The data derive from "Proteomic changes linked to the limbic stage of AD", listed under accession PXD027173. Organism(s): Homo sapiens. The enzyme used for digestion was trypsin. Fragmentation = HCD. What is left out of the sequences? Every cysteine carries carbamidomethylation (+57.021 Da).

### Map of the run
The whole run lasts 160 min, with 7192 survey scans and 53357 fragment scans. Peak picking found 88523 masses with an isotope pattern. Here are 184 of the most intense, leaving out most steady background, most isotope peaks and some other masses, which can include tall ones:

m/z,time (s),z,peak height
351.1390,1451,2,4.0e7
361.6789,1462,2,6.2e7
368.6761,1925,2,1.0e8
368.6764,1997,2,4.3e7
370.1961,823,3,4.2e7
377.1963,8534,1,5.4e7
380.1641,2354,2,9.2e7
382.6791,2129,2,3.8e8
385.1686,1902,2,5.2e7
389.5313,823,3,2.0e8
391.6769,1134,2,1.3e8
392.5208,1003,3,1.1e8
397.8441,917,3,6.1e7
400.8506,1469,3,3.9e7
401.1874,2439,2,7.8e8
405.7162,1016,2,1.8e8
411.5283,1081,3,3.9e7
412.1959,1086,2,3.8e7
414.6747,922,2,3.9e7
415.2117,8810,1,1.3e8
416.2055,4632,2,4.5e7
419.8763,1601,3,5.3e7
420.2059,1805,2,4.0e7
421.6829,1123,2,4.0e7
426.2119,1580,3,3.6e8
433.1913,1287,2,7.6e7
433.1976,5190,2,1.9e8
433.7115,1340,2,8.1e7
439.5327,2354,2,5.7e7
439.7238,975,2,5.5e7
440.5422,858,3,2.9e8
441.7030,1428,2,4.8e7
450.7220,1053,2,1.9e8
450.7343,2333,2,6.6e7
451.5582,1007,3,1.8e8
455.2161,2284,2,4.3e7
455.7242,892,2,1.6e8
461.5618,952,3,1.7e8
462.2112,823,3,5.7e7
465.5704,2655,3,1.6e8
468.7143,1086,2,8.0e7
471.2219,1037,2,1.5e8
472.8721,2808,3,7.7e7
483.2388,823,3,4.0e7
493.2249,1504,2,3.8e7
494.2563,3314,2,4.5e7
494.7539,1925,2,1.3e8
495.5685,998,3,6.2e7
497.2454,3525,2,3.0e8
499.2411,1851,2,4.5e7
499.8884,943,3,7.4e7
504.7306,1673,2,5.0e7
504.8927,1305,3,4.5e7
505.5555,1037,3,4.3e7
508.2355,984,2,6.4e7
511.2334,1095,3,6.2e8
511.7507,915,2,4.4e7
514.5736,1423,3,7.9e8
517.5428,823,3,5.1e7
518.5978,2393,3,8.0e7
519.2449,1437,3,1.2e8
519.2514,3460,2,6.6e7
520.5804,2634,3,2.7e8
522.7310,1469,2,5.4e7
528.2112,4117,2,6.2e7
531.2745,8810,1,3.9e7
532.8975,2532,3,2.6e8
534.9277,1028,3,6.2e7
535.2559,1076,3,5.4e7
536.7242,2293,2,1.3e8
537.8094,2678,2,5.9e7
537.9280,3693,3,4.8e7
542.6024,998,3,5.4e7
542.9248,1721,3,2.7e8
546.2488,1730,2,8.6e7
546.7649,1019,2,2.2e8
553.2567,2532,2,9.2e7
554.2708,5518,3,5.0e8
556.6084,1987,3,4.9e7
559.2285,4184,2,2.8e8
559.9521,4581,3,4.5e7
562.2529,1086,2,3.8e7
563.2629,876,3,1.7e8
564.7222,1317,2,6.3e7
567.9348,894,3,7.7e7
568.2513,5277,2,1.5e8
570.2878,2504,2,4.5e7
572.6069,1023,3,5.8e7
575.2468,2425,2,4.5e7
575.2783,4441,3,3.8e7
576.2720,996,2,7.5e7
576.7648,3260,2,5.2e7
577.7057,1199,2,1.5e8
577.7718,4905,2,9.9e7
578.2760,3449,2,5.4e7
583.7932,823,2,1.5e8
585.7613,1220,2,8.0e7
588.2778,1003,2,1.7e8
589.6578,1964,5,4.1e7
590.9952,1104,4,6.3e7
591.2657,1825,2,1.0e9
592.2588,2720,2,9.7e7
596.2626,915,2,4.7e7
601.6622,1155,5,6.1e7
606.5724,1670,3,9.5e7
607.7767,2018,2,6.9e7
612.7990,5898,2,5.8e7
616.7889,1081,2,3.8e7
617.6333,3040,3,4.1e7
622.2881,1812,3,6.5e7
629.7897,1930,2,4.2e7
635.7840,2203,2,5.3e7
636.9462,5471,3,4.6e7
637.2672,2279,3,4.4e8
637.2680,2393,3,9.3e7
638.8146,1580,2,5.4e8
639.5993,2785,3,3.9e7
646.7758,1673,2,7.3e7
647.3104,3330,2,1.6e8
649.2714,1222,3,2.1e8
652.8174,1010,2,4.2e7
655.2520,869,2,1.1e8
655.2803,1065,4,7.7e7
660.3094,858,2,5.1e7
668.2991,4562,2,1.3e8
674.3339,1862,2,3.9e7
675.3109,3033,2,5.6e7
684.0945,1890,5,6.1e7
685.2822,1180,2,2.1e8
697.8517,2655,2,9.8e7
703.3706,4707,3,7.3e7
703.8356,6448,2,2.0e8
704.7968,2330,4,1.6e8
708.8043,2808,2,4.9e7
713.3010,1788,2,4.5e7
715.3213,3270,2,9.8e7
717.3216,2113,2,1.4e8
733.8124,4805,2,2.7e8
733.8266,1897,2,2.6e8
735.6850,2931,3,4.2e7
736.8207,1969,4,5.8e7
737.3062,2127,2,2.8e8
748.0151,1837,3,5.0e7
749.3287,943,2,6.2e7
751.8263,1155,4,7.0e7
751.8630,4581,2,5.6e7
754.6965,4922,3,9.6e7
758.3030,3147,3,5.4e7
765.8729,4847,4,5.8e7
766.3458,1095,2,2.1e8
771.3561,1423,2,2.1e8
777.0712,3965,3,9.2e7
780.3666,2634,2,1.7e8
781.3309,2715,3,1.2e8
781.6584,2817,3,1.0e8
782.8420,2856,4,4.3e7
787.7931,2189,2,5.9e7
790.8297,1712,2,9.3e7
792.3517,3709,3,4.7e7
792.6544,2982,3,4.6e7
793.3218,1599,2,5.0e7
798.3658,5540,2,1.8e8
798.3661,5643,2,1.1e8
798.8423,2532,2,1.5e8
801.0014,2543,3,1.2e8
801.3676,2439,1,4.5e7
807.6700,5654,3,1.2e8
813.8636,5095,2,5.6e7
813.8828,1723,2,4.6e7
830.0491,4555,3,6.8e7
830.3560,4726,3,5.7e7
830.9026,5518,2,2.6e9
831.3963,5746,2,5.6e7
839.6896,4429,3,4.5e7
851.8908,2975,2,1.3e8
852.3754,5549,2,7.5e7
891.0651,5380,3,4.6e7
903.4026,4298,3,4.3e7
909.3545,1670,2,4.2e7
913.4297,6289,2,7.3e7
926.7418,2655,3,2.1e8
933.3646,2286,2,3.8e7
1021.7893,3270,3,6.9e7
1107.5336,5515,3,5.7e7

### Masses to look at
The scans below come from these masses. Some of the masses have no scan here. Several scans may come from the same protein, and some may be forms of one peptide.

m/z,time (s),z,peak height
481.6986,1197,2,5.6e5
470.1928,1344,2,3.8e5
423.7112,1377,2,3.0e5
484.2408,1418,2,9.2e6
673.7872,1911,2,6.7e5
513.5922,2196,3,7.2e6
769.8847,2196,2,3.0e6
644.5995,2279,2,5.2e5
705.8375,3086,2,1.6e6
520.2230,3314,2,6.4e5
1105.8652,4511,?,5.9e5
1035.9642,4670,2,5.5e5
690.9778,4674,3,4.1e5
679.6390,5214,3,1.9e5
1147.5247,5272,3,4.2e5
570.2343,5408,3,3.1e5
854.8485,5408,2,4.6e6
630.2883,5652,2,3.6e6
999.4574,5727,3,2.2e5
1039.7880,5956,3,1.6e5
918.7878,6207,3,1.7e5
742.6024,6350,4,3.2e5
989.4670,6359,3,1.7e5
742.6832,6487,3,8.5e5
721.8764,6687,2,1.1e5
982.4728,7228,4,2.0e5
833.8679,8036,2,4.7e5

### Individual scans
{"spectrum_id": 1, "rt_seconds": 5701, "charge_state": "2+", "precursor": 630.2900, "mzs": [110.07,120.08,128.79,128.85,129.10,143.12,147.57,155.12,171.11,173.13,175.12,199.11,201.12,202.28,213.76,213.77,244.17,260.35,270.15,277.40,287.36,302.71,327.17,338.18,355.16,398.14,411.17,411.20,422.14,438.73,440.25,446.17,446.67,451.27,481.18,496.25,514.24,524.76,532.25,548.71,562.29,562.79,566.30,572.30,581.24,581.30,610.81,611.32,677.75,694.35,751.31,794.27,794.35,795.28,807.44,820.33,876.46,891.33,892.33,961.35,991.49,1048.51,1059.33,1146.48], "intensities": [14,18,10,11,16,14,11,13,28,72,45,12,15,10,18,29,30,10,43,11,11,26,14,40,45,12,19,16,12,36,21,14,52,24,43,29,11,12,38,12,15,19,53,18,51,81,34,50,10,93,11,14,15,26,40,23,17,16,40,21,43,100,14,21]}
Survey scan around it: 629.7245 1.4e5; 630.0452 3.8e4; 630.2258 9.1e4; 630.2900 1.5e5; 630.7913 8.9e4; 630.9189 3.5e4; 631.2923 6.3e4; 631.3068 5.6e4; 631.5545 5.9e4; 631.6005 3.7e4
Fragment ions: 143.12 a2, 171.11 b2, 175.12 y1, 338.18 y2, 355.16 b4-H3PO4, 438.73 y7-H3PO4^2, 451.27 y3, 496.25 y8-H3PO4^2, 524.76 y9-H3PO4^2, 566.30 y4, 581.30 p-H3PO4^2, 694.35 y5, 807.44 y6, 876.46 y7-H3PO4, 991.49 y8-H3PO4, 1048.51 y9-H3PO4, 1146.48 y9
Match: LGDS[Phospho]LQDLYR
Estimated confidence: 99%

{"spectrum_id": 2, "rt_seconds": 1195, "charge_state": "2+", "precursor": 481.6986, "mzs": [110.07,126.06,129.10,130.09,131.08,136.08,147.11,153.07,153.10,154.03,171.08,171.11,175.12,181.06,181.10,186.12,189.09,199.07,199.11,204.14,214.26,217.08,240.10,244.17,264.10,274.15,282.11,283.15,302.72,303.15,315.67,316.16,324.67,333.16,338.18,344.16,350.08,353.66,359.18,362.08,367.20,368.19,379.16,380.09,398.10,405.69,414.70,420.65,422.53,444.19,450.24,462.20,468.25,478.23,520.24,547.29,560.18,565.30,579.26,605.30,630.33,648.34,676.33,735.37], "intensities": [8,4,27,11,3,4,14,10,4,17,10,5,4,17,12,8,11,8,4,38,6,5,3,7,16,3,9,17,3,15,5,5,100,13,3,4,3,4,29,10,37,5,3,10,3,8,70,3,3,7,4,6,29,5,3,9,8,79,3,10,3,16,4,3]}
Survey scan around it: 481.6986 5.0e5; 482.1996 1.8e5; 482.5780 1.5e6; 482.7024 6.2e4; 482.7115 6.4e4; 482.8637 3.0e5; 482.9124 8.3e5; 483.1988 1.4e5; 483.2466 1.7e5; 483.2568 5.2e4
Fragment ions: 129.10 y1-H2O, 130.09 y1-NH3, 136.08 imm Y, 147.11 y1, 171.11 internal PT-CO, 181.10 internal PT-H2O, 186.12 y2-H2O, 189.09 a2, 199.07 b2-H2O, 199.11 internal PT, 204.14 y2, 217.08 b2, 274.15 y5-H2O^2, 283.15 y5^2, 324.67 y6-H3PO4^2, 367.20 y3, 368.19 y7-H3PO4^2, 380.09 b3-H2O, 398.10 b3, 450.24 y4-H2O, 468.25 y4, 547.29 y5-H2O, 565.30 y5, 648.34 y6-H3PO4, 735.37 y7-H3PO4
Match: EST[Phospho]PTYGK
Estimated confidence: 98%

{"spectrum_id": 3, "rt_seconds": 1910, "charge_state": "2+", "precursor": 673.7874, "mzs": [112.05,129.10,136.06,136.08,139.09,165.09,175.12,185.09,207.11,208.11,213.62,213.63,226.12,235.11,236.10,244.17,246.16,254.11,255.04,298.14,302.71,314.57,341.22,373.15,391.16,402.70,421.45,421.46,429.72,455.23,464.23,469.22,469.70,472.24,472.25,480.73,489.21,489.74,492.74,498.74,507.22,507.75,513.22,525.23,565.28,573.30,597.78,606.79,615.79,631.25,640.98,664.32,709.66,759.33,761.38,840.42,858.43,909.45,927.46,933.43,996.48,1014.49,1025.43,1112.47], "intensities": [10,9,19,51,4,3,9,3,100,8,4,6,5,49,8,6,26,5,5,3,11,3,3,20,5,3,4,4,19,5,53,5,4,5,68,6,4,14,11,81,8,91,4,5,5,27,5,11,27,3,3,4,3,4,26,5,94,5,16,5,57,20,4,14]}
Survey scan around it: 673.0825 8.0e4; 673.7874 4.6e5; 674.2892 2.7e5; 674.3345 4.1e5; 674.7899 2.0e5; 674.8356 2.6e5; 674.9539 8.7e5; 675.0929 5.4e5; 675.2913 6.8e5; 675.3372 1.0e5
Fragment ions: 136.08 imm Y, 175.12 y1, 185.09 internal PS, 207.11 a2, 235.11 b2, 246.16 y2, 255.04 internal SS[Phospho], 298.14 internal PEA, 391.16 b4-H3PO4, 429.72 y8^2, 455.23 y4-NH3, 464.23 y9-H3PO4^2, 472.25 y4, 507.75 y10-H3PO4^2, 513.22 y9^2, 573.30 y5, 761.38 y7, 840.42 y8-H2O, 858.43 y8, 927.46 y9-H3PO4, 1014.49 y10-H3PO4, 1025.43 y9, 1112.47 y10
Match: AYSS[Phospho]PSTTPEAR
Estimated confidence: 99%

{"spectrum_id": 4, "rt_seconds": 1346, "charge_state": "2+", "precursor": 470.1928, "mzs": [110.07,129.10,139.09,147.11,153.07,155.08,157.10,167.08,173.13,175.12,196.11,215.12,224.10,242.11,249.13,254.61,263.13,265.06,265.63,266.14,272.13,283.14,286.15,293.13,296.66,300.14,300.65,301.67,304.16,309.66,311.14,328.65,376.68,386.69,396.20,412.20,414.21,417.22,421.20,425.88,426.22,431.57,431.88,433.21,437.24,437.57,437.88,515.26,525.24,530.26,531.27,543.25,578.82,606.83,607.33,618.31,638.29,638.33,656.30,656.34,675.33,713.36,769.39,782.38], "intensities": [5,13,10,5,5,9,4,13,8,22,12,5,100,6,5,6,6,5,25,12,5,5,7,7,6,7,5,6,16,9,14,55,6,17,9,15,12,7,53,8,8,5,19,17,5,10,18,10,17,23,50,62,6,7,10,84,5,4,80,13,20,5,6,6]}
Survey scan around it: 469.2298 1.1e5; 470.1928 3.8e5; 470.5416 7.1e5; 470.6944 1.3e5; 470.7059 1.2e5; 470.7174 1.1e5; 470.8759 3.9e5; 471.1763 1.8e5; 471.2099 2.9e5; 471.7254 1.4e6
Fragment ions: 167.08 b2-H3PO4, 175.12 y1, 224.10 b3-H3PO4, 242.11 internal PGS, 265.06 b2, 266.14 y4^2, 300.65 y5-H2O^2, 309.66 y5^2, 311.14 b4-H3PO4, 386.69 y7^2, 421.20 p-H3PO4^2, 531.27 y4, 618.31 y5, 675.33 y6
Match: S[Phospho]PGSPVCR
Estimated confidence: 99%

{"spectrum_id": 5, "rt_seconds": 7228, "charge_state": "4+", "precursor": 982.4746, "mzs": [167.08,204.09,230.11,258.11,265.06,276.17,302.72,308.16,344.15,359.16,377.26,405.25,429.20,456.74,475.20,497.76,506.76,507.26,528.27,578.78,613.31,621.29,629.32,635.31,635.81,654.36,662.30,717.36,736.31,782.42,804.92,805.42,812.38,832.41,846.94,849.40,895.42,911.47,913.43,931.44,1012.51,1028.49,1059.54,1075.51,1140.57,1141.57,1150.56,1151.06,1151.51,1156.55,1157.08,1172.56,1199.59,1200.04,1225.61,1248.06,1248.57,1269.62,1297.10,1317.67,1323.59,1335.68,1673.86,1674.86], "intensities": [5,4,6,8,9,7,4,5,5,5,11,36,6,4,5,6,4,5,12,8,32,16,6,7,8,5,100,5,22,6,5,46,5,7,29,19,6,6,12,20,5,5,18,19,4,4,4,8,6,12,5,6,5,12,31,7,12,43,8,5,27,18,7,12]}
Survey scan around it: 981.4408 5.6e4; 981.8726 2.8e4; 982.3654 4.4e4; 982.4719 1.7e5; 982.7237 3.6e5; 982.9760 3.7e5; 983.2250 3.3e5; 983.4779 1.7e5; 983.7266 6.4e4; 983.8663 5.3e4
Fragment ions: 230.11 internal TQ, 258.11 internal QE, 265.06 internal PS[Phospho], 276.17 y2, 344.15 internal DEV, 359.16 internal QET, 405.25 internal PPPL, 429.20 b4, 475.20 internal PS[Phospho]PI, 528.27 b5, 613.31 y11-H3PO4^2, 621.29 y5, 629.32 b6, 662.30 y11^2, 736.31 y6, 849.40 y7, 913.43 b9-H2O, 931.44 b9, 1028.49 b10, 1059.54 y9, 1150.56 y21-H3PO4^2, 1151.06 y21-H3PO4^2 M+1, 1225.61 y11-H3PO4, 1317.67 b13-H2O, 1323.59 y11, 1335.68 b13
Match: ALDEVTSSQPPPLPPPPPPAQETQEPS[Phospho]PILDSEETR
Estimated confidence: 90%

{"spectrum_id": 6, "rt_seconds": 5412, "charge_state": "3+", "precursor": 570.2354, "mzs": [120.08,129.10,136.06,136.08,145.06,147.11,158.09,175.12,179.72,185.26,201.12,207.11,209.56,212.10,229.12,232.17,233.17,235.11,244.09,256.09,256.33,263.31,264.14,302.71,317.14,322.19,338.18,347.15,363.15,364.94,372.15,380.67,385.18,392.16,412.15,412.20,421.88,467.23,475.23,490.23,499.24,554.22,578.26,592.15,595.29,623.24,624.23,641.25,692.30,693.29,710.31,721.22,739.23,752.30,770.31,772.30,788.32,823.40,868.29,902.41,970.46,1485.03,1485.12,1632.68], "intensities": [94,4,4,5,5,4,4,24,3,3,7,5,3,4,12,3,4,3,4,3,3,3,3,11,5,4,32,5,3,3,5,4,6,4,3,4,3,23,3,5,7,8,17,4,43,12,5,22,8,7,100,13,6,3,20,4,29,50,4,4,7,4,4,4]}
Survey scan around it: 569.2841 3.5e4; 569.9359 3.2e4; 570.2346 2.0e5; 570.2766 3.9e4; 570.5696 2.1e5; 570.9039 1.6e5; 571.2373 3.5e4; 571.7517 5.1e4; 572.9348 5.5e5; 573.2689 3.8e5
Fragment ions: 120.08 imm F, 136.08 imm Y, 145.06 b2, 158.09 y1-NH3, 175.12 y1, 201.12 internal LD-CO, 207.11 internal SF-CO, 212.10 internal PN, 229.12 internal LD, 235.11 internal SF, 244.09 internal DQ, 256.09 b3-H2O, 338.18 y2, 347.15 y5-NH3^2, 412.20 y6^2, 467.23 y3, 554.22 b6-H3PO4, 578.26 y4-NH3, 595.29 y4, 641.25 b7-H3PO4, 692.30 y5-H2O, 693.29 y5-NH3, 710.31 y5, 721.22 b7-H2O, 739.23 b7, 788.32 b8-H3PO4, 823.40 y6, 868.29 b8-H2O, 970.46 y7
Match: GSES[Phospho]PNSFLDQEYR
Estimated confidence: 98%

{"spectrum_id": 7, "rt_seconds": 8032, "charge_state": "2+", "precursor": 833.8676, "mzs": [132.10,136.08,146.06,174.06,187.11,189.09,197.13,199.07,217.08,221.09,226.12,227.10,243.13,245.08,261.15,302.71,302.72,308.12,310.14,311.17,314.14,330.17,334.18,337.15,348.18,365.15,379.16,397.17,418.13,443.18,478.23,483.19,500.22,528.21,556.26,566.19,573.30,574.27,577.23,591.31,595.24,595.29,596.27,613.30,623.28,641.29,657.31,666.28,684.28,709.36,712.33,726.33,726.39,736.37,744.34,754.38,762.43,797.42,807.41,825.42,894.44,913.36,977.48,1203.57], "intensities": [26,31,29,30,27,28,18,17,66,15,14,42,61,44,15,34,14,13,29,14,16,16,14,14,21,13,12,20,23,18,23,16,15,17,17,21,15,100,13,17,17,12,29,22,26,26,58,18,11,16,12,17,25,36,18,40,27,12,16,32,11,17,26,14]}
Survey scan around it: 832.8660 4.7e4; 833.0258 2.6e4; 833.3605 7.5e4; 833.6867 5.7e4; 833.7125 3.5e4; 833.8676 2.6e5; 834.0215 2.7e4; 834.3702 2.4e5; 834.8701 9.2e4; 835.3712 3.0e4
Fragment ions: 132.10 y1, 136.08 imm Y, 189.09 internal ES-CO, 199.07 internal ES-H2O, 217.08 internal ES, 221.09 b2, 227.10 internal PE, 243.13 y2-H2O, 261.15 y2, 308.12 b3, 314.14 internal PES, 330.17 y3-H2O, 334.18 internal GYL, 337.15 a4, 348.18 y3, 365.15 b4, 443.18 internal PESE, 500.22 a5, 528.21 b5, 556.26 y5-H2O, 574.27 y5, 613.30 a6, 623.28 b6-H2O, 641.29 b6, 657.31 y6-H3PO4, 726.39 a7, 736.37 b7-H2O, 744.34 y7-H3PO4, 754.38 b7, 797.42 a8, 807.41 b8-H2O, 825.42 b8, 894.44 b9-H2O, 913.36 y8
Match: YGSGYLLAST[Phospho]PESEL
Estimated confidence: 90%
Not ruled out: YGSGYLLAS[Phospho]TPESEL 10%

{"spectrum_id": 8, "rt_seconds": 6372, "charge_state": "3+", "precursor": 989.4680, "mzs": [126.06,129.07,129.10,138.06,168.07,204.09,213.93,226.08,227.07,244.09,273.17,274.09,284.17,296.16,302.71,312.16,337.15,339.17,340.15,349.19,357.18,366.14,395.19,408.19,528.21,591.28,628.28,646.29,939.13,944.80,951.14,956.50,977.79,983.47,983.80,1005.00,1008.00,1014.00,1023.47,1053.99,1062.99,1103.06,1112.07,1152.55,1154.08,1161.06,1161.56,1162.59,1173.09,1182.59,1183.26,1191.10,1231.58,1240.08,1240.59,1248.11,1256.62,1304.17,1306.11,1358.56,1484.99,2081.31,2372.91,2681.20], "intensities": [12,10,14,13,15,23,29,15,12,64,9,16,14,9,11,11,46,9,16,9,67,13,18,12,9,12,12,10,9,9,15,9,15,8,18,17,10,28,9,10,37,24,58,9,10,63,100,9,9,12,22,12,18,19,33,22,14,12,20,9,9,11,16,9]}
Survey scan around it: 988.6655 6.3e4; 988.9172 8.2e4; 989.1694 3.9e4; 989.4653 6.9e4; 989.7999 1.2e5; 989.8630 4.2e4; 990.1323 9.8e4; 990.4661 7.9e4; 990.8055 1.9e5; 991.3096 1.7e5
Fragment ions: 129.10 y1-H2O, 226.08 b2-H2O, 227.07 b2-NH3, 244.09 b2, 284.17 y2, 339.17 b3-H2O, 340.15 b3-NH3, 357.18 b3, 528.21 b5-NH3, 628.28 b6-H2O, 646.29 b6, 983.47 p-H2O^3, 983.80 p-NH3^3, 1014.00 y17-H3PO4^2, 1053.99 y17-H2O^2, 1062.99 y17^2, 1112.07 y19-H3PO4^2, 1161.06 y19^2, 1161.56 y19^2 M+1, 1162.59 y20-H3PO4^2, 1191.10 y21-H3PO4^2, 1231.58 y21-NH3^2, 1240.08 y21^2, 1240.59 y21^2 M+1, 1256.62 y22-H3PO4^2
Match: QDIMGTPVPETTLYHTFQQSS[Phospho]LQHK
Estimated confidence: 45%
Not ruled out: QDIMGTPVPETTLYHTFQQS[Phospho]SLQHK 30%; QDIMGTPVPETTLYHT[Phospho]FQQSSLQHK 10%

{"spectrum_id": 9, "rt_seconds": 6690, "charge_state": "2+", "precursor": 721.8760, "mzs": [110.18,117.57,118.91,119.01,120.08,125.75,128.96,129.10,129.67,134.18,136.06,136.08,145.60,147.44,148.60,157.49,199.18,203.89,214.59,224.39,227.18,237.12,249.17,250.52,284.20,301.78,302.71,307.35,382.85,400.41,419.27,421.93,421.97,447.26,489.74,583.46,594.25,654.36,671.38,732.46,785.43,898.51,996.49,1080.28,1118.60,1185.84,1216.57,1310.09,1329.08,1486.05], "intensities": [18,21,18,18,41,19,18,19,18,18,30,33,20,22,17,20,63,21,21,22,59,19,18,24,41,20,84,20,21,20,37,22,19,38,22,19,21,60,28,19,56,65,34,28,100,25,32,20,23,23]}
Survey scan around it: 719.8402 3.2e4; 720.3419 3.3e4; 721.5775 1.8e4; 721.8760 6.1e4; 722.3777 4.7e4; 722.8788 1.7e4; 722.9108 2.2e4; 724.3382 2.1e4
Fragment ions: 136.08 imm Y, 199.18 a2, 227.18 b2, 284.20 b3, 419.27 a4, 447.26 b4, 489.74 y8-H2O^2, 671.38 y6-H3PO4, 785.43 y7-H3PO4, 898.51 y8-H3PO4, 996.49 y8, 1118.60 y10-H3PO4, 1216.57 y10
Match: ILGYLNTNVLS[Phospho]R
Estimated confidence: 70%
Not ruled out: ILGYLNT[Phospho]NVLSR 20%

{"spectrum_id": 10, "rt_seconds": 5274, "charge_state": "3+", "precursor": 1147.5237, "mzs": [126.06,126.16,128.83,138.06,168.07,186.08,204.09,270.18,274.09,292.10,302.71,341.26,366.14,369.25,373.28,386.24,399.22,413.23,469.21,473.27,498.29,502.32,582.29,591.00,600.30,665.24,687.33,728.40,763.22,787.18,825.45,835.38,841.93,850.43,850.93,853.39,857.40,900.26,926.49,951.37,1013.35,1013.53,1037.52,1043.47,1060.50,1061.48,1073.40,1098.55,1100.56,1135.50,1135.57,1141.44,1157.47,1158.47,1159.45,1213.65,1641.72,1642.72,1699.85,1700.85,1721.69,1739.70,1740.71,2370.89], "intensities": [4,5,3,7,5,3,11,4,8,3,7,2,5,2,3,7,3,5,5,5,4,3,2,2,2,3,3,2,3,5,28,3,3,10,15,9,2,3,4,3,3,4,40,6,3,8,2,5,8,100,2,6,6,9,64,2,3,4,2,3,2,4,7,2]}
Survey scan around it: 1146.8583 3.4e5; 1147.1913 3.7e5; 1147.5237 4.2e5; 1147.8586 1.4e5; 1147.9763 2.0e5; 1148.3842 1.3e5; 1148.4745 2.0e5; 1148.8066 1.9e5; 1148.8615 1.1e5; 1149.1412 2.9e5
Fragment ions: 270.18 b3, 341.26 a4, 369.25 b4, 386.24 y4, 413.23 y9^2, 473.27 y5, 498.29 b5, 728.40 y8, 825.45 y9, 841.93 y19-NH3^2, 850.43 y19^2, 850.93 y19^2 M+1, 926.49 y10, 1013.53 y11, 1100.56 y12, 1213.65 y13, 1641.72 y35^2, 1699.85 y19, 1700.85 y19 M+1, 1721.69 b18-H2O, 1739.70 b18, 1740.71 b18 M+1
Match: VGIVEPSS[Phospho]ATSGDSDDAAPSGSGTLSSTPPSASPAAK selected as M+2
Estimated confidence: 20%
Not ruled out: VGIVEPS[Phospho]SATSGDSDDAAPSGSGTLSSTPPSASPAAK selected as M+2 20%; VGIVEPSSATS[Phospho]GDSDDAAPSGSGTLSSTPPSASPAAK selected as M+2 20%; VGIVEPSSATSGDS[Phospho]DDAAPSGSGTLSSTPPSASPAAK selected as M+2 15%

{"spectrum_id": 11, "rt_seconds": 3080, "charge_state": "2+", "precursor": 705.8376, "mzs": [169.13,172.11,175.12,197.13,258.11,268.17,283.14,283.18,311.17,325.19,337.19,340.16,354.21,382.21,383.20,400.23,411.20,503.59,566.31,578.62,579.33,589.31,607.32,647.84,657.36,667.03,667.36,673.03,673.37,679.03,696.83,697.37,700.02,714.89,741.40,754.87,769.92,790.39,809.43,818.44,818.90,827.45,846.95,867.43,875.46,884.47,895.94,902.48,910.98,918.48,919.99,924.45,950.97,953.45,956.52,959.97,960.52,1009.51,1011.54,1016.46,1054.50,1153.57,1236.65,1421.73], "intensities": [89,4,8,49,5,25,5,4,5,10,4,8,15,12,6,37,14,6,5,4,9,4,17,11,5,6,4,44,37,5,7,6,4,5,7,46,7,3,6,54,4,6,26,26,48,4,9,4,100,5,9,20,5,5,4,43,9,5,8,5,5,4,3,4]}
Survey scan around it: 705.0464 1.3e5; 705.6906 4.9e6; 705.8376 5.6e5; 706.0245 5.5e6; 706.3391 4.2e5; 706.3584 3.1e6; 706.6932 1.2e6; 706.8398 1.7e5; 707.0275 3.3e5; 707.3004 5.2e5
Fragment ions: 175.12 y1, 258.11 b2, 696.83 p-H2O^2, 953.45 y9, 956.52 y10-H3PO4, 1054.50 y10, 1153.57 y11
Match: QEVTGS[Phospho]SAVSPIR
Estimated confidence: 30%
Not ruled out: QEVTGSSAVS[Phospho]PIR 25%; QEVTGSS[Phospho]AVSPIR 20%; QEVT[Phospho]GSSAVSPIR 10%

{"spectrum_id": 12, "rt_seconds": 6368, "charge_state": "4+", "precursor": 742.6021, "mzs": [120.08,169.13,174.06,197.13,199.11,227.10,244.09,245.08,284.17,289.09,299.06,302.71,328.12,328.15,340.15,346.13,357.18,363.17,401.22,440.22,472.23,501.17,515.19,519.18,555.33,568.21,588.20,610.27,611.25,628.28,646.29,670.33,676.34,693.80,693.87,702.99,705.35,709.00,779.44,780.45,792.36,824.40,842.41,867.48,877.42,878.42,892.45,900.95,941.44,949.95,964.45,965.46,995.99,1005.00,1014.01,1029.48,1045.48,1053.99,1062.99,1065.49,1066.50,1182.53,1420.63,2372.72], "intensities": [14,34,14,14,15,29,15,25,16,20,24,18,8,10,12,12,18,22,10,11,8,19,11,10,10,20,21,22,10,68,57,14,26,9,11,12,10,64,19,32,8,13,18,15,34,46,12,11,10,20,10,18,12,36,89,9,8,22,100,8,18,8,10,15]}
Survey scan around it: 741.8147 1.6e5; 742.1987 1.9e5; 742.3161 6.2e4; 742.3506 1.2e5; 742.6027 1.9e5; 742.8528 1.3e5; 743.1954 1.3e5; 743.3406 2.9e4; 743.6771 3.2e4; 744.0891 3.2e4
Fragment ions: 120.08 imm F, 169.13 internal PV-CO, 197.13 internal PV, 199.11 internal TP, 227.10 internal PE, 244.09 b2, 284.17 y2, 328.15 internal PET, 340.15 b3-NH3, 357.18 b3, 628.28 b6-H2O, 646.29 b6, 705.35 internal PETTLY, 709.00 y17^3, 792.36 y12^2, 824.40 b8-H2O, 842.41 b8, 900.95 y15-H3PO4^2, 941.44 y15-NH3^2, 949.95 y15^2, 1014.01 y17-H3PO4^2, 1053.99 y17-H2O^2, 1062.99 y17^2, 1182.53 y9, 1420.63 y11
Match: QDIMGTPVPETTLYHTFQQSS[Phospho]LQHK selected as M+1
Estimated confidence: 50%
Not ruled out: QDIMGTPVPETTLYHTFQQS[Phospho]SLQHK selected as M+1 40%

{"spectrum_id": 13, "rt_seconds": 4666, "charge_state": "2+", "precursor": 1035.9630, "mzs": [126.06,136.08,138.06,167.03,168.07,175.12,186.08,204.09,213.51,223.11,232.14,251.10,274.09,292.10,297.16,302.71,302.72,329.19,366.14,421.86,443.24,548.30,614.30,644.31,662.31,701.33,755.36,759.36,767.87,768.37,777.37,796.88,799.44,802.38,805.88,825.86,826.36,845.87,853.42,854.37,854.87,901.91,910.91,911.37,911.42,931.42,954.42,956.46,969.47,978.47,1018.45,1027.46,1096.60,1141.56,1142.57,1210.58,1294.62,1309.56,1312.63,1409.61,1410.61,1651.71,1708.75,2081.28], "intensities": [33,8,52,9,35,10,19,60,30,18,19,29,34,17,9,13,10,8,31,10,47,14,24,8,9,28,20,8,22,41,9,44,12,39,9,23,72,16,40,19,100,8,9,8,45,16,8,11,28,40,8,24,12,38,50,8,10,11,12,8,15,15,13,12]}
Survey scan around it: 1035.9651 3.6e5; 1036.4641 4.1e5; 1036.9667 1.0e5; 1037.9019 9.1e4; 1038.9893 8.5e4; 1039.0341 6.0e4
Fragment ions: 136.08 imm Y, 175.12 y1, 223.11 a2, 232.14 y2, 251.10 b2, 443.24 y4, 614.30 y6, 644.31 b7-H2O, 662.31 b7, 701.33 y7, 802.38 y8, 825.86 y16^2, 845.87 y17-NH3^2, 854.37 y17^2, 901.91 y18-H2O^2, 910.91 y18^2, 931.42 y9, 1027.46 p-NH3^2, 1141.56 y11, 1142.57 y11 M+1, 1210.58 y12-H3PO4, 1409.61 y13
Match: SYLGPGSTS[Phospho]PLETSGNPNGR
Estimated confidence: 95%

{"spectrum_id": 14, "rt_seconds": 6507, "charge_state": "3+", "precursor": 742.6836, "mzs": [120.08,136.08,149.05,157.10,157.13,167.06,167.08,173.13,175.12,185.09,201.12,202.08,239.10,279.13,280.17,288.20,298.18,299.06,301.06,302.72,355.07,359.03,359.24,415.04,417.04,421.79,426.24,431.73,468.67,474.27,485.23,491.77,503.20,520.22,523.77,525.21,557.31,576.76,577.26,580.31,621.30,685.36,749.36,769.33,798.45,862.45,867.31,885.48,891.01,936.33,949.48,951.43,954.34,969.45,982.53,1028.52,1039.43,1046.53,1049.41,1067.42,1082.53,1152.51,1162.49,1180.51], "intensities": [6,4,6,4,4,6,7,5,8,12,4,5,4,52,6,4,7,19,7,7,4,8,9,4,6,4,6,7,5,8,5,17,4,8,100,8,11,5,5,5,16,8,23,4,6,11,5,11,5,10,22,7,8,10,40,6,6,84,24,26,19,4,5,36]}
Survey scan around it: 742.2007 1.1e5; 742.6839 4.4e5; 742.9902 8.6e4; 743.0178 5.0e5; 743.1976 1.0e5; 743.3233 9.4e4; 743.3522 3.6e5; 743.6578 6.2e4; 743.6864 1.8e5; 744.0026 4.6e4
Fragment ions: 136.08 imm Y, 157.10 internal PS-CO, 167.08 internal PS-H2O, 173.13 internal SL-CO, 175.12 y1, 185.09 internal PS, 201.12 internal SL, 202.08 b2, 280.17 internal LPS-H2O, 288.20 y2, 298.18 internal LPS, 359.24 y3, 426.24 internal PSLQ, 431.73 y7^2, 468.67 b8-H2O^2, 474.27 y4, 485.23 b9-H3PO4^2, 491.77 y9-CH4SO^2, 523.77 y9^2, 525.21 b9-H2O^2, 557.31 y5-CH4SO, 580.31 y10^2, 621.30 y5, 685.36 y6-CH4SO, 749.36 y6, 769.33 b7-H3PO4, 798.45 y7-CH4SO, 862.45 y7, 867.31 b7, 885.48 y8-CH4SO, 936.33 b8-H2O, 949.48 y8, 954.34 b8, 969.45 b9-H3PO4, 982.53 y9-CH4SO, 1028.52 y9-H2O, 1039.43 a9, 1046.53 y9, 1049.41 b9-H2O, 1067.42 b9, 1082.53 b10-H3PO4, 1152.51 a10, 1162.49 b10-H2O, 1180.51 b10
Match: SNS[Phospho]PTHYSLLPSLQM[Oxidation]DALR
Estimated confidence: 80%
Not ruled out: SNSPT[Phospho]HYSLLPSLQM[Oxidation]DALR 15%

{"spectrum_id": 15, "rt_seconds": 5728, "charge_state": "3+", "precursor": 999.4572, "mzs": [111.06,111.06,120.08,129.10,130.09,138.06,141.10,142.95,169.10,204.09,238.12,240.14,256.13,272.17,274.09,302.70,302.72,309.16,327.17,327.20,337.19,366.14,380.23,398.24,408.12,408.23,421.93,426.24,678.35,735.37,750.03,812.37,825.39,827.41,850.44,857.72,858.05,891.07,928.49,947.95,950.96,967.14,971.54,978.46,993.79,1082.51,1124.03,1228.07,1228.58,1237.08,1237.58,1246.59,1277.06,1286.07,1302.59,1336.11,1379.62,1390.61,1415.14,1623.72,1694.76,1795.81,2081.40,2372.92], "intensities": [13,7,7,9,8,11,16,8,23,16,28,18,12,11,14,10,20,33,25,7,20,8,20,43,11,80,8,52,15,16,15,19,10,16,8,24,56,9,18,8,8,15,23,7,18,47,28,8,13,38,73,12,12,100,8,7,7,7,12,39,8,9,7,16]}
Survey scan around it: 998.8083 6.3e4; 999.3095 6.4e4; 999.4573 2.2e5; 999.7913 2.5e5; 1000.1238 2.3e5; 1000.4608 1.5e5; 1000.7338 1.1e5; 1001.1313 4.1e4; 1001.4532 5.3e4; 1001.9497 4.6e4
Fragment ions: 141.10 a2, 169.10 b2, 238.12 internal PAS-H2O, 240.14 b3, 256.13 internal PAS, 272.17 y2, 309.16 b4-H2O, 327.17 b4, 398.24 a5, 408.12 internal PET[Phospho], 408.23 b5-H2O, 426.24 b5, 735.37 b8-H3PO4, 812.37 y13^2, 827.41 y6, 947.95 y16^2, 993.79 p-NH3^3, 1082.51 y19^2, 1124.03 y20-H3PO4^2, 1237.08 y22-H3PO4^2, 1237.58 y22-H3PO4^2 M+1, 1277.06 y22-H2O^2, 1286.07 y22^2, 1623.72 y13, 1795.81 y15
Match: APASVPET[Phospho]PTAVTAPHSSSWDTYYQPR
Estimated confidence: 98%

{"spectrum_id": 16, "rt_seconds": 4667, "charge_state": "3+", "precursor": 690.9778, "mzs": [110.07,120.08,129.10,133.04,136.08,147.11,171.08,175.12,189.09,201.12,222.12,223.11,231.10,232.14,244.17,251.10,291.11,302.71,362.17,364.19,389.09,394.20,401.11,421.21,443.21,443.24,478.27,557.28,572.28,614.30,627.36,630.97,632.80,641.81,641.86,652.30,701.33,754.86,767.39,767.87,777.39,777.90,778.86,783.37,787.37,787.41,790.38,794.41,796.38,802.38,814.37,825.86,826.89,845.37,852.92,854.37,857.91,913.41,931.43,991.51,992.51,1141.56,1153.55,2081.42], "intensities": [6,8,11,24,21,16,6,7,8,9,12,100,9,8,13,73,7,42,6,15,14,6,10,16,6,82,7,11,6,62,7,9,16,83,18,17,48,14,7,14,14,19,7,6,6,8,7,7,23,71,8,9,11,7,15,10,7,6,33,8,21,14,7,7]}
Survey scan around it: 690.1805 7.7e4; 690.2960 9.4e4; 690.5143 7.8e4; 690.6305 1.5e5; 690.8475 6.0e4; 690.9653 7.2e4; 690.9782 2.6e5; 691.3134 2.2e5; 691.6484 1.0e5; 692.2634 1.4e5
The same neutral mass as scan 13, at another charge and at about the same time. The peaks in common include that scan's y4, y6, y7, y8, y9, y11, y16^2 and y17^2.
Fragment ions: 136.08 imm Y, 171.08 internal ST-H2O, 175.12 y1, 189.09 internal ST, 222.12 y4^2, 223.11 a2, 231.10 internal ET, 232.14 y2, 251.10 b2, 364.19 b3, 421.21 b4, 443.24 y4, 557.28 y5, 614.30 y6, 701.33 y7, 802.38 y8, 825.86 y16^2, 845.37 y17-H2O^2, 854.37 y17^2, 913.41 y9-H2O, 931.43 y9, 1141.56 y11
Match: SYLGPGSTS[Phospho]PLETSGNPNGR
Estimated confidence: 75%
Not ruled out: SYLGPGS[Phospho]TSPLETSGNPNGR 15%; SYLGPGST[Phospho]SPLETSGNPNGR 5%

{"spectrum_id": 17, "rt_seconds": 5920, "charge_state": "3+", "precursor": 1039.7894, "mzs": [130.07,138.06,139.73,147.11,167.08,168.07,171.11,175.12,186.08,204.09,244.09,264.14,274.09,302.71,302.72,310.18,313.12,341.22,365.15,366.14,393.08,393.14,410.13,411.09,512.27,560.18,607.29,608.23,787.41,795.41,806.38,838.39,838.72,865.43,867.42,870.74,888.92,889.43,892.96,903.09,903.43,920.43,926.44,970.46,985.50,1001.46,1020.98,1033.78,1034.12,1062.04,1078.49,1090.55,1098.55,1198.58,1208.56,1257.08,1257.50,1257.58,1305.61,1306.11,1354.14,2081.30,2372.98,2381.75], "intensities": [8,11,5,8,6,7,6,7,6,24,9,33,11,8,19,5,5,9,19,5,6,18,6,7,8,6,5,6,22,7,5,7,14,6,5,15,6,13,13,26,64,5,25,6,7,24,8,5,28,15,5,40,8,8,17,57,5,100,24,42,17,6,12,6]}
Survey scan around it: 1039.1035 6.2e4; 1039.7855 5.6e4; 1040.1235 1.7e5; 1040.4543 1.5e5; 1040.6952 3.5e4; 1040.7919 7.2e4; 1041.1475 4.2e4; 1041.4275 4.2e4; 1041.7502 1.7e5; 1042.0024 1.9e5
Fragment ions: 147.11 y1, 244.09 b2, 313.12 b3-H3PO4, 393.08 b3-H2O, 411.09 b3, 888.92 y16^2, 903.09 y24^3, 903.43 y24^3 M+1, 970.46 y17^2, 1020.98 y18^2, 1033.78 p-H2O^3, 1034.12 p-NH3^3, 1078.49 y19^2, 1208.56 y21^2, 1257.08 y22^2, 1257.58 y22^2 M+1, 1305.61 y23^2, 1306.11 y23^2 M+1, 1354.14 y24^2
Match: QDS[Phospho]PPPPYDTYPRPPSMSCASPYVEAK
Estimated confidence: 90%

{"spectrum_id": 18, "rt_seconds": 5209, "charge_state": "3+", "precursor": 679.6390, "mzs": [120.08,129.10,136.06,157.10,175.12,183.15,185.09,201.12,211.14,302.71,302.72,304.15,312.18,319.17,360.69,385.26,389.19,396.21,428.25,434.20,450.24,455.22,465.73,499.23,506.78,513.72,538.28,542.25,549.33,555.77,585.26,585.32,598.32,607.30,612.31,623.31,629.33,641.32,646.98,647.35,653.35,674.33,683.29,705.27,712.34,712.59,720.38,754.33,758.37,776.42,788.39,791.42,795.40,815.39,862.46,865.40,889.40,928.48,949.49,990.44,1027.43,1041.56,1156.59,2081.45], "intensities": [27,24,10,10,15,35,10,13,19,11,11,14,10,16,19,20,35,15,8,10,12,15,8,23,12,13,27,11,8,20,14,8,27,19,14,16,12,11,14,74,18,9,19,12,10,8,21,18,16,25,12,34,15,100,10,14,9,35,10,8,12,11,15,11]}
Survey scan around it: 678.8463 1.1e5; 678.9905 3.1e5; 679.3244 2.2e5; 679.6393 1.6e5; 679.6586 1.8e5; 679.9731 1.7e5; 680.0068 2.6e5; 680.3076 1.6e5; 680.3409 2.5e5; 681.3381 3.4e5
Fragment ions: 120.08 imm F, 175.12 y1, 183.15 a2, 211.14 b2, 304.15 y5-H3PO4^2, 312.18 y2, 360.69 y6-H3PO4^2, 396.21 y7-H3PO4^2, 455.22 b4, 538.28 y4, 542.25 b5, 607.30 y5-H3PO4, 623.31 b6-H2O, 641.32 b6, 646.98 p-H3PO4^3, 705.27 y5, 720.38 y6-H3PO4, 788.39 b7, 791.42 y7-H3PO4, 862.46 y8-H3PO4, 889.40 y7, 949.49 y9-H3PO4, 990.44 b9
Match: PLEDSVFSDSAAIS[Phospho]PEHR
Estimated confidence: 99%

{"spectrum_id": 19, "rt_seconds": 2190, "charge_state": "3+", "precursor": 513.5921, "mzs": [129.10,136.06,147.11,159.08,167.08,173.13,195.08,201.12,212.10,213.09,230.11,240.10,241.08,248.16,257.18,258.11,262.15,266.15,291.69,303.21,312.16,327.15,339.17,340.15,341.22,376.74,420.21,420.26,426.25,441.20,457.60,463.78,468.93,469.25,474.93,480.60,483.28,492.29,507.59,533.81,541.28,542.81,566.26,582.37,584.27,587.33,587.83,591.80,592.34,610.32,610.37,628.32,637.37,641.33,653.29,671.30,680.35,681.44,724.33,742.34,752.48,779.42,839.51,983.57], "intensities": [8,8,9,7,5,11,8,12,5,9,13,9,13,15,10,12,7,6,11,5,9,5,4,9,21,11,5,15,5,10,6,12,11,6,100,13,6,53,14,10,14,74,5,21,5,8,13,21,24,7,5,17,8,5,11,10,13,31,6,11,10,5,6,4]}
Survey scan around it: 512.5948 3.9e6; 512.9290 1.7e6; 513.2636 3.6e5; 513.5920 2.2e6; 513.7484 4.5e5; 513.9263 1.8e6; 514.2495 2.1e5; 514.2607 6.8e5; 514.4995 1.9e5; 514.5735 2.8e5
Fragment ions: 129.10 y1-H2O, 147.11 y1, 159.08 internal TG, 173.13 internal VT-CO, 201.12 internal VT, 230.11 a2, 240.10 b2-H2O, 241.08 b2-NH3, 257.18 y4^2, 258.11 b2, 291.69 y5-H3PO4^2, 303.21 y2, 339.17 b3-H2O, 340.15 b3-NH3, 341.22 y6-H3PO4^2, 376.74 y7-H3PO4^2, 420.26 y8-H3PO4^2, 441.20 b4-NH3, 463.78 y9-H3PO4^2, 469.25 y8^2, 492.29 y10-H3PO4^2, 507.59 p-H2O^3, 541.28 y10^2, 542.81 y11-H3PO4^2, 582.37 y5-H3PO4, 584.27 b6-H2O, 591.80 y11^2, 592.34 y12-H3PO4^2, 641.33 y12^2, 671.30 b7-H2O, 680.35 y5, 681.44 y6-H3PO4, 742.34 b8-H2O, 752.48 y7-H3PO4, 779.42 y6, 839.51 y8-H3PO4, 983.57 y10-H3PO4
Match: QEVTGSSAVS[Phospho]PIRK
Estimated confidence: 99%

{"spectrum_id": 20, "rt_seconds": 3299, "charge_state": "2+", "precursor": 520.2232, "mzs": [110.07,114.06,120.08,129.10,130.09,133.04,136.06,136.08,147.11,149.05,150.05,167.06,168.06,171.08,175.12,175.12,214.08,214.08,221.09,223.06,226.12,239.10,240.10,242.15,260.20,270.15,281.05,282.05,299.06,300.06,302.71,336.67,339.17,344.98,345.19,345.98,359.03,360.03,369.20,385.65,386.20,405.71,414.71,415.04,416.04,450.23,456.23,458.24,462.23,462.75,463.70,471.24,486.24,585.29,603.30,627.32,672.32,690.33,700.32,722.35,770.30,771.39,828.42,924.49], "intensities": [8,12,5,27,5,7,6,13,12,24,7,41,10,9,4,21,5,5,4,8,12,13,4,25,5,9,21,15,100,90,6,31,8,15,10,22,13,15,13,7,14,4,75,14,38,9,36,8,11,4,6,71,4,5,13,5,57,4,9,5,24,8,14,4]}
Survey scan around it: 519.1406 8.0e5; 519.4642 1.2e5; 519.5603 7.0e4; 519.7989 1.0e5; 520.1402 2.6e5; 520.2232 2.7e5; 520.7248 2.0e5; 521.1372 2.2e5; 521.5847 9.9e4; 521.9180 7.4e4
Fragment ions: 110.07 imm H, 114.06 b1, 120.08 imm F, 171.08 b2, 175.12 y1, 242.15 a3, 270.15 b3, 336.67 y6-H3PO4^2, 339.17 b4-H3PO4, 369.20 y3, 385.65 y6^2, 386.20 y7-H3PO4^2, 414.71 y8-H3PO4^2, 456.23 y4, 463.70 y8^2, 471.24 p-H3PO4^2, 486.24 b5-H3PO4, 585.29 y5-H2O, 603.30 y5, 672.32 y6-H3PO4, 770.30 y6, 771.39 y7-H3PO4, 828.42 y8-H3PO4
Match: [Acetyl]-AGVS[Phospho]FSGHR
Estimated confidence: 99%

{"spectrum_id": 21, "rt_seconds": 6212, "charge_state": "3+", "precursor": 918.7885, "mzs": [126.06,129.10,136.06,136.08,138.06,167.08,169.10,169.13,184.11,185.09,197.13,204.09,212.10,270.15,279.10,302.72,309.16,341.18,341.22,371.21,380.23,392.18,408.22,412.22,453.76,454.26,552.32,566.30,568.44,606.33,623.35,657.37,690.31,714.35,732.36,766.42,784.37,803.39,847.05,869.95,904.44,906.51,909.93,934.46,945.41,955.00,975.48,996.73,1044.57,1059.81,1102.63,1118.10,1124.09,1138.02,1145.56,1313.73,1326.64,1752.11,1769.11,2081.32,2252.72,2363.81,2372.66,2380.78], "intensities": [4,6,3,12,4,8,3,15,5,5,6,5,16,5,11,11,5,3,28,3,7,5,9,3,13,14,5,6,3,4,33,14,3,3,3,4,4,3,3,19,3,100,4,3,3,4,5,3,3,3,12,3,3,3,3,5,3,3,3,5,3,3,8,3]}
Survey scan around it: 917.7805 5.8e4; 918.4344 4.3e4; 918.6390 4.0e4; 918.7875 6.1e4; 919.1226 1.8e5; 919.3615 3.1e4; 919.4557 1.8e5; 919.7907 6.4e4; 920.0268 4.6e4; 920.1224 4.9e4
Fragment ions: 129.10 y1-H2O, 136.08 imm Y, 167.08 internal PS-H2O, 169.10 internal PA, 169.13 internal PV-CO, 184.11 internal PN-CO, 185.09 internal PS, 197.13 internal PV, 212.10 internal PN, 270.15 internal PAT, 279.10 b2, 309.16 internal PNP, 341.18 internal PATA, 341.22 y3, 392.18 b3, 408.22 internal PNPV, 412.22 internal PATAA, 453.76 y9^2, 454.26 y9^2 M+1, 566.30 internal PSVPAN, 606.33 y6-NH3, 623.35 y6, 657.37 y13^2, 714.35 b7-H2O, 732.36 b7, 803.39 b8, 904.44 b9, 906.51 y9, 975.48 b10, 1102.63 y11, 1145.56 b12-H3PO4, 1313.73 y13
Match: YDIPATAATATS[Phospho]PTPNPVPSVPANPPK
Estimated confidence: 65%
Not ruled out: YDIPATAATATSPT[Phospho]PNPVPSVPANPPK 15%; YDIPATAATAT[Phospho]SPTPNPVPSVPANPPK 10%

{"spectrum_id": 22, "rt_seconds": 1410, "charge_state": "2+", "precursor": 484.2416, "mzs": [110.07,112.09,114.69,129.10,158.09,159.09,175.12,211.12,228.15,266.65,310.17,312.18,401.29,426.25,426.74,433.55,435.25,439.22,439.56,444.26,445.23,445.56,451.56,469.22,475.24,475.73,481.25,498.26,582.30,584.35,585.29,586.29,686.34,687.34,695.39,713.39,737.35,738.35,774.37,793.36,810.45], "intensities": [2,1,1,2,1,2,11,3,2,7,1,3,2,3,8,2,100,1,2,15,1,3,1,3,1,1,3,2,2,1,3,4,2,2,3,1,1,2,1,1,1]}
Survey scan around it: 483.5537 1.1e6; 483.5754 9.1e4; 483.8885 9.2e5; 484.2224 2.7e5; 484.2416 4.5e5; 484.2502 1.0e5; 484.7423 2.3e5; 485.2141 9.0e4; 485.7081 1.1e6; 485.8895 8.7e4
Fragment ions: 112.09 imm R-NH3, 158.09 y1-NH3, 175.12 y1, 401.29 y3, 435.25 p-H3PO4^2, 469.22 b4-H3PO4, 475.24 p-H2O^2, 475.73 p-NH3^2, 582.30 b5-H3PO4, 584.35 y5-H3PO4, 695.39 b6-H3PO4, 713.39 y6-H3PO4, 793.36 b6
Match: RENS[Phospho]LLR
Estimated confidence: 99%

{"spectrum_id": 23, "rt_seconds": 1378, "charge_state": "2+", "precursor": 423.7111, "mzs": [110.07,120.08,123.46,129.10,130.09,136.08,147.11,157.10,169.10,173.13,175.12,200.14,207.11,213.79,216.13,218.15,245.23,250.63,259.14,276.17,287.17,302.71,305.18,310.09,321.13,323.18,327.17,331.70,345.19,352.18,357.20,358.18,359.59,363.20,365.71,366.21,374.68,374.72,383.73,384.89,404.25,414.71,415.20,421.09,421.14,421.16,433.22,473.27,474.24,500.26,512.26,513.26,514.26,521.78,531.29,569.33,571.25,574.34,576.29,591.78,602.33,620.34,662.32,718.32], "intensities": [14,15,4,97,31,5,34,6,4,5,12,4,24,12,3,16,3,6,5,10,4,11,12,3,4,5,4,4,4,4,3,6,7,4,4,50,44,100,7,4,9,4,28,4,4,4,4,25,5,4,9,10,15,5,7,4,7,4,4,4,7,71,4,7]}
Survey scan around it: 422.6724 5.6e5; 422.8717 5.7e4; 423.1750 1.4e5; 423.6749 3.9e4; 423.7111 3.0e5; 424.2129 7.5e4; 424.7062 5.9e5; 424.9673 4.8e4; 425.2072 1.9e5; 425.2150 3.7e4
Fragment ions: 120.08 imm F, 129.10 y1-H2O, 130.09 y1-NH3, 147.11 y1, 200.14 y2-H2O, 218.15 y2, 259.14 b2-NH3, 276.17 b2, 287.17 y3-H2O, 305.18 y3, 345.19 b3-H3PO4, 374.72 p-H3PO4^2, 404.25 y4, 414.71 p-H2O^2, 415.20 p-NH3^2, 473.27 y5-H3PO4, 531.29 b5-H3PO4, 571.25 y5, 602.33 b6-H3PO4, 620.34 y6-H3PO4, 718.32 y6
Match: KFS[Phospho]VSAK
Estimated confidence: 98%

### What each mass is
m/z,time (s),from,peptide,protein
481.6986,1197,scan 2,EST[Phospho]PTYGK,CNKSR2
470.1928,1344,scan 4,S[Phospho]PGSPVCR,GLCCI1
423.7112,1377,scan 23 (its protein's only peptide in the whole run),KFS[Phospho]VSAK,MAP4K3 (rests on one peptide)
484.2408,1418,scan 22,RENS[Phospho]LLR,CNKSR2
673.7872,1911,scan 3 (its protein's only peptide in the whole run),AYSS[Phospho]PSTTPEAR,SAMD4A (rests on one peptide)
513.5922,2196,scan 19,QEVTGSSAVS[Phospho]PIRK,CNKSR2
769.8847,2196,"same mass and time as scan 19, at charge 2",QEVTGSSAVS[Phospho]PIRK,CNKSR2
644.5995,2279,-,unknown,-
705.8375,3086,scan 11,QEVTGS[Phospho]SAVSPIR (site uncertain),CNKSR2
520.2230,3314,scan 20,[Acetyl]-AGVS[Phospho]FSGHR,DBN1
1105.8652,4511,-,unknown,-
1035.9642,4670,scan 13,SYLGPGSTS[Phospho]PLETSGNPNGR,SLC6A17
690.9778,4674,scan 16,SYLGPGSTS[Phospho]PLETSGNPNGR (site uncertain),SLC6A17
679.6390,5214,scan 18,PLEDSVFSDSAAIS[Phospho]PEHR,CNKSR2
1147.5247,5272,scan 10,VGIVEPSS[Phospho]ATSGDSDDAAPSGSGTLSSTPPSASPAAK selected as M+2 (only a guess),"PACS2, if the peptide is right"
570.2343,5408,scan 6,GSES[Phospho]PNSFLDQEYR,CNKSR2
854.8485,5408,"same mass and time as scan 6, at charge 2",GSES[Phospho]PNSFLDQEYR,CNKSR2
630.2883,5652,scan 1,LGDS[Phospho]LQDLYR,CNKSR2
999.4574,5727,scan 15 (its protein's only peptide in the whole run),APASVPET[Phospho]PTAVTAPHSSSWDTYYQPR,ABHD16A (rests on one peptide)
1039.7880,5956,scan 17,QDS[Phospho]PPPPYDTYPRPPSMSCASPYVEAK,CNKSR2
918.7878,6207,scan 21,YDIPATAATATS[Phospho]PTPNPVPSVPANPPK (site uncertain),HCFC1
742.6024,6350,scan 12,QDIMGTPVPETTLYHTFQQSS[Phospho]LQHK selected as M+1 (site uncertain),CNKSR2
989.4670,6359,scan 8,QDIMGTPVPETTLYHTFQQSS[Phospho]LQHK (site uncertain),CNKSR2
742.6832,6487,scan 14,SNS[Phospho]PTHYSLLPSLQM[Oxidation]DALR (site uncertain),CNKSR2
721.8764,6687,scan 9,ILGYLNTNVLS[Phospho]R (site uncertain),SLC6A17
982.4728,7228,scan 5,ALDEVTSSQPPPLPPPPPPAQETQEPS[Phospho]PILDSEETR,DBN1
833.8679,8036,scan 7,YGSGYLLAST[Phospho]PESEL (site uncertain),SLC6A17

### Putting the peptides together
- Scans 1, 2, 6, 8, 11, 12, 14, 17, 18, 19 and 22: 10 peptides of Connector enhancer of kinase suppressor of ras 2 (CNKSR2, Q8WXI2). These scans cover residues 387-400, 429-436, 464-470, 503-546, 700-726, 747-760, 788-805 and 905-914 of its 1034 residues.
- Scans 5 and 20: 2 peptides of Drebrin (DBN1, Q16643). These scans cover residues 2-10 and 355-390 of its 649 residues.
- Scans 7, 9, 13 and 16: 3 peptides of Sodium-dependent neutral amino acid transporter SLC6A17 (SLC6A17, Q9H1V8). These scans cover residues 374-385 and 693-727 of its 727 residues.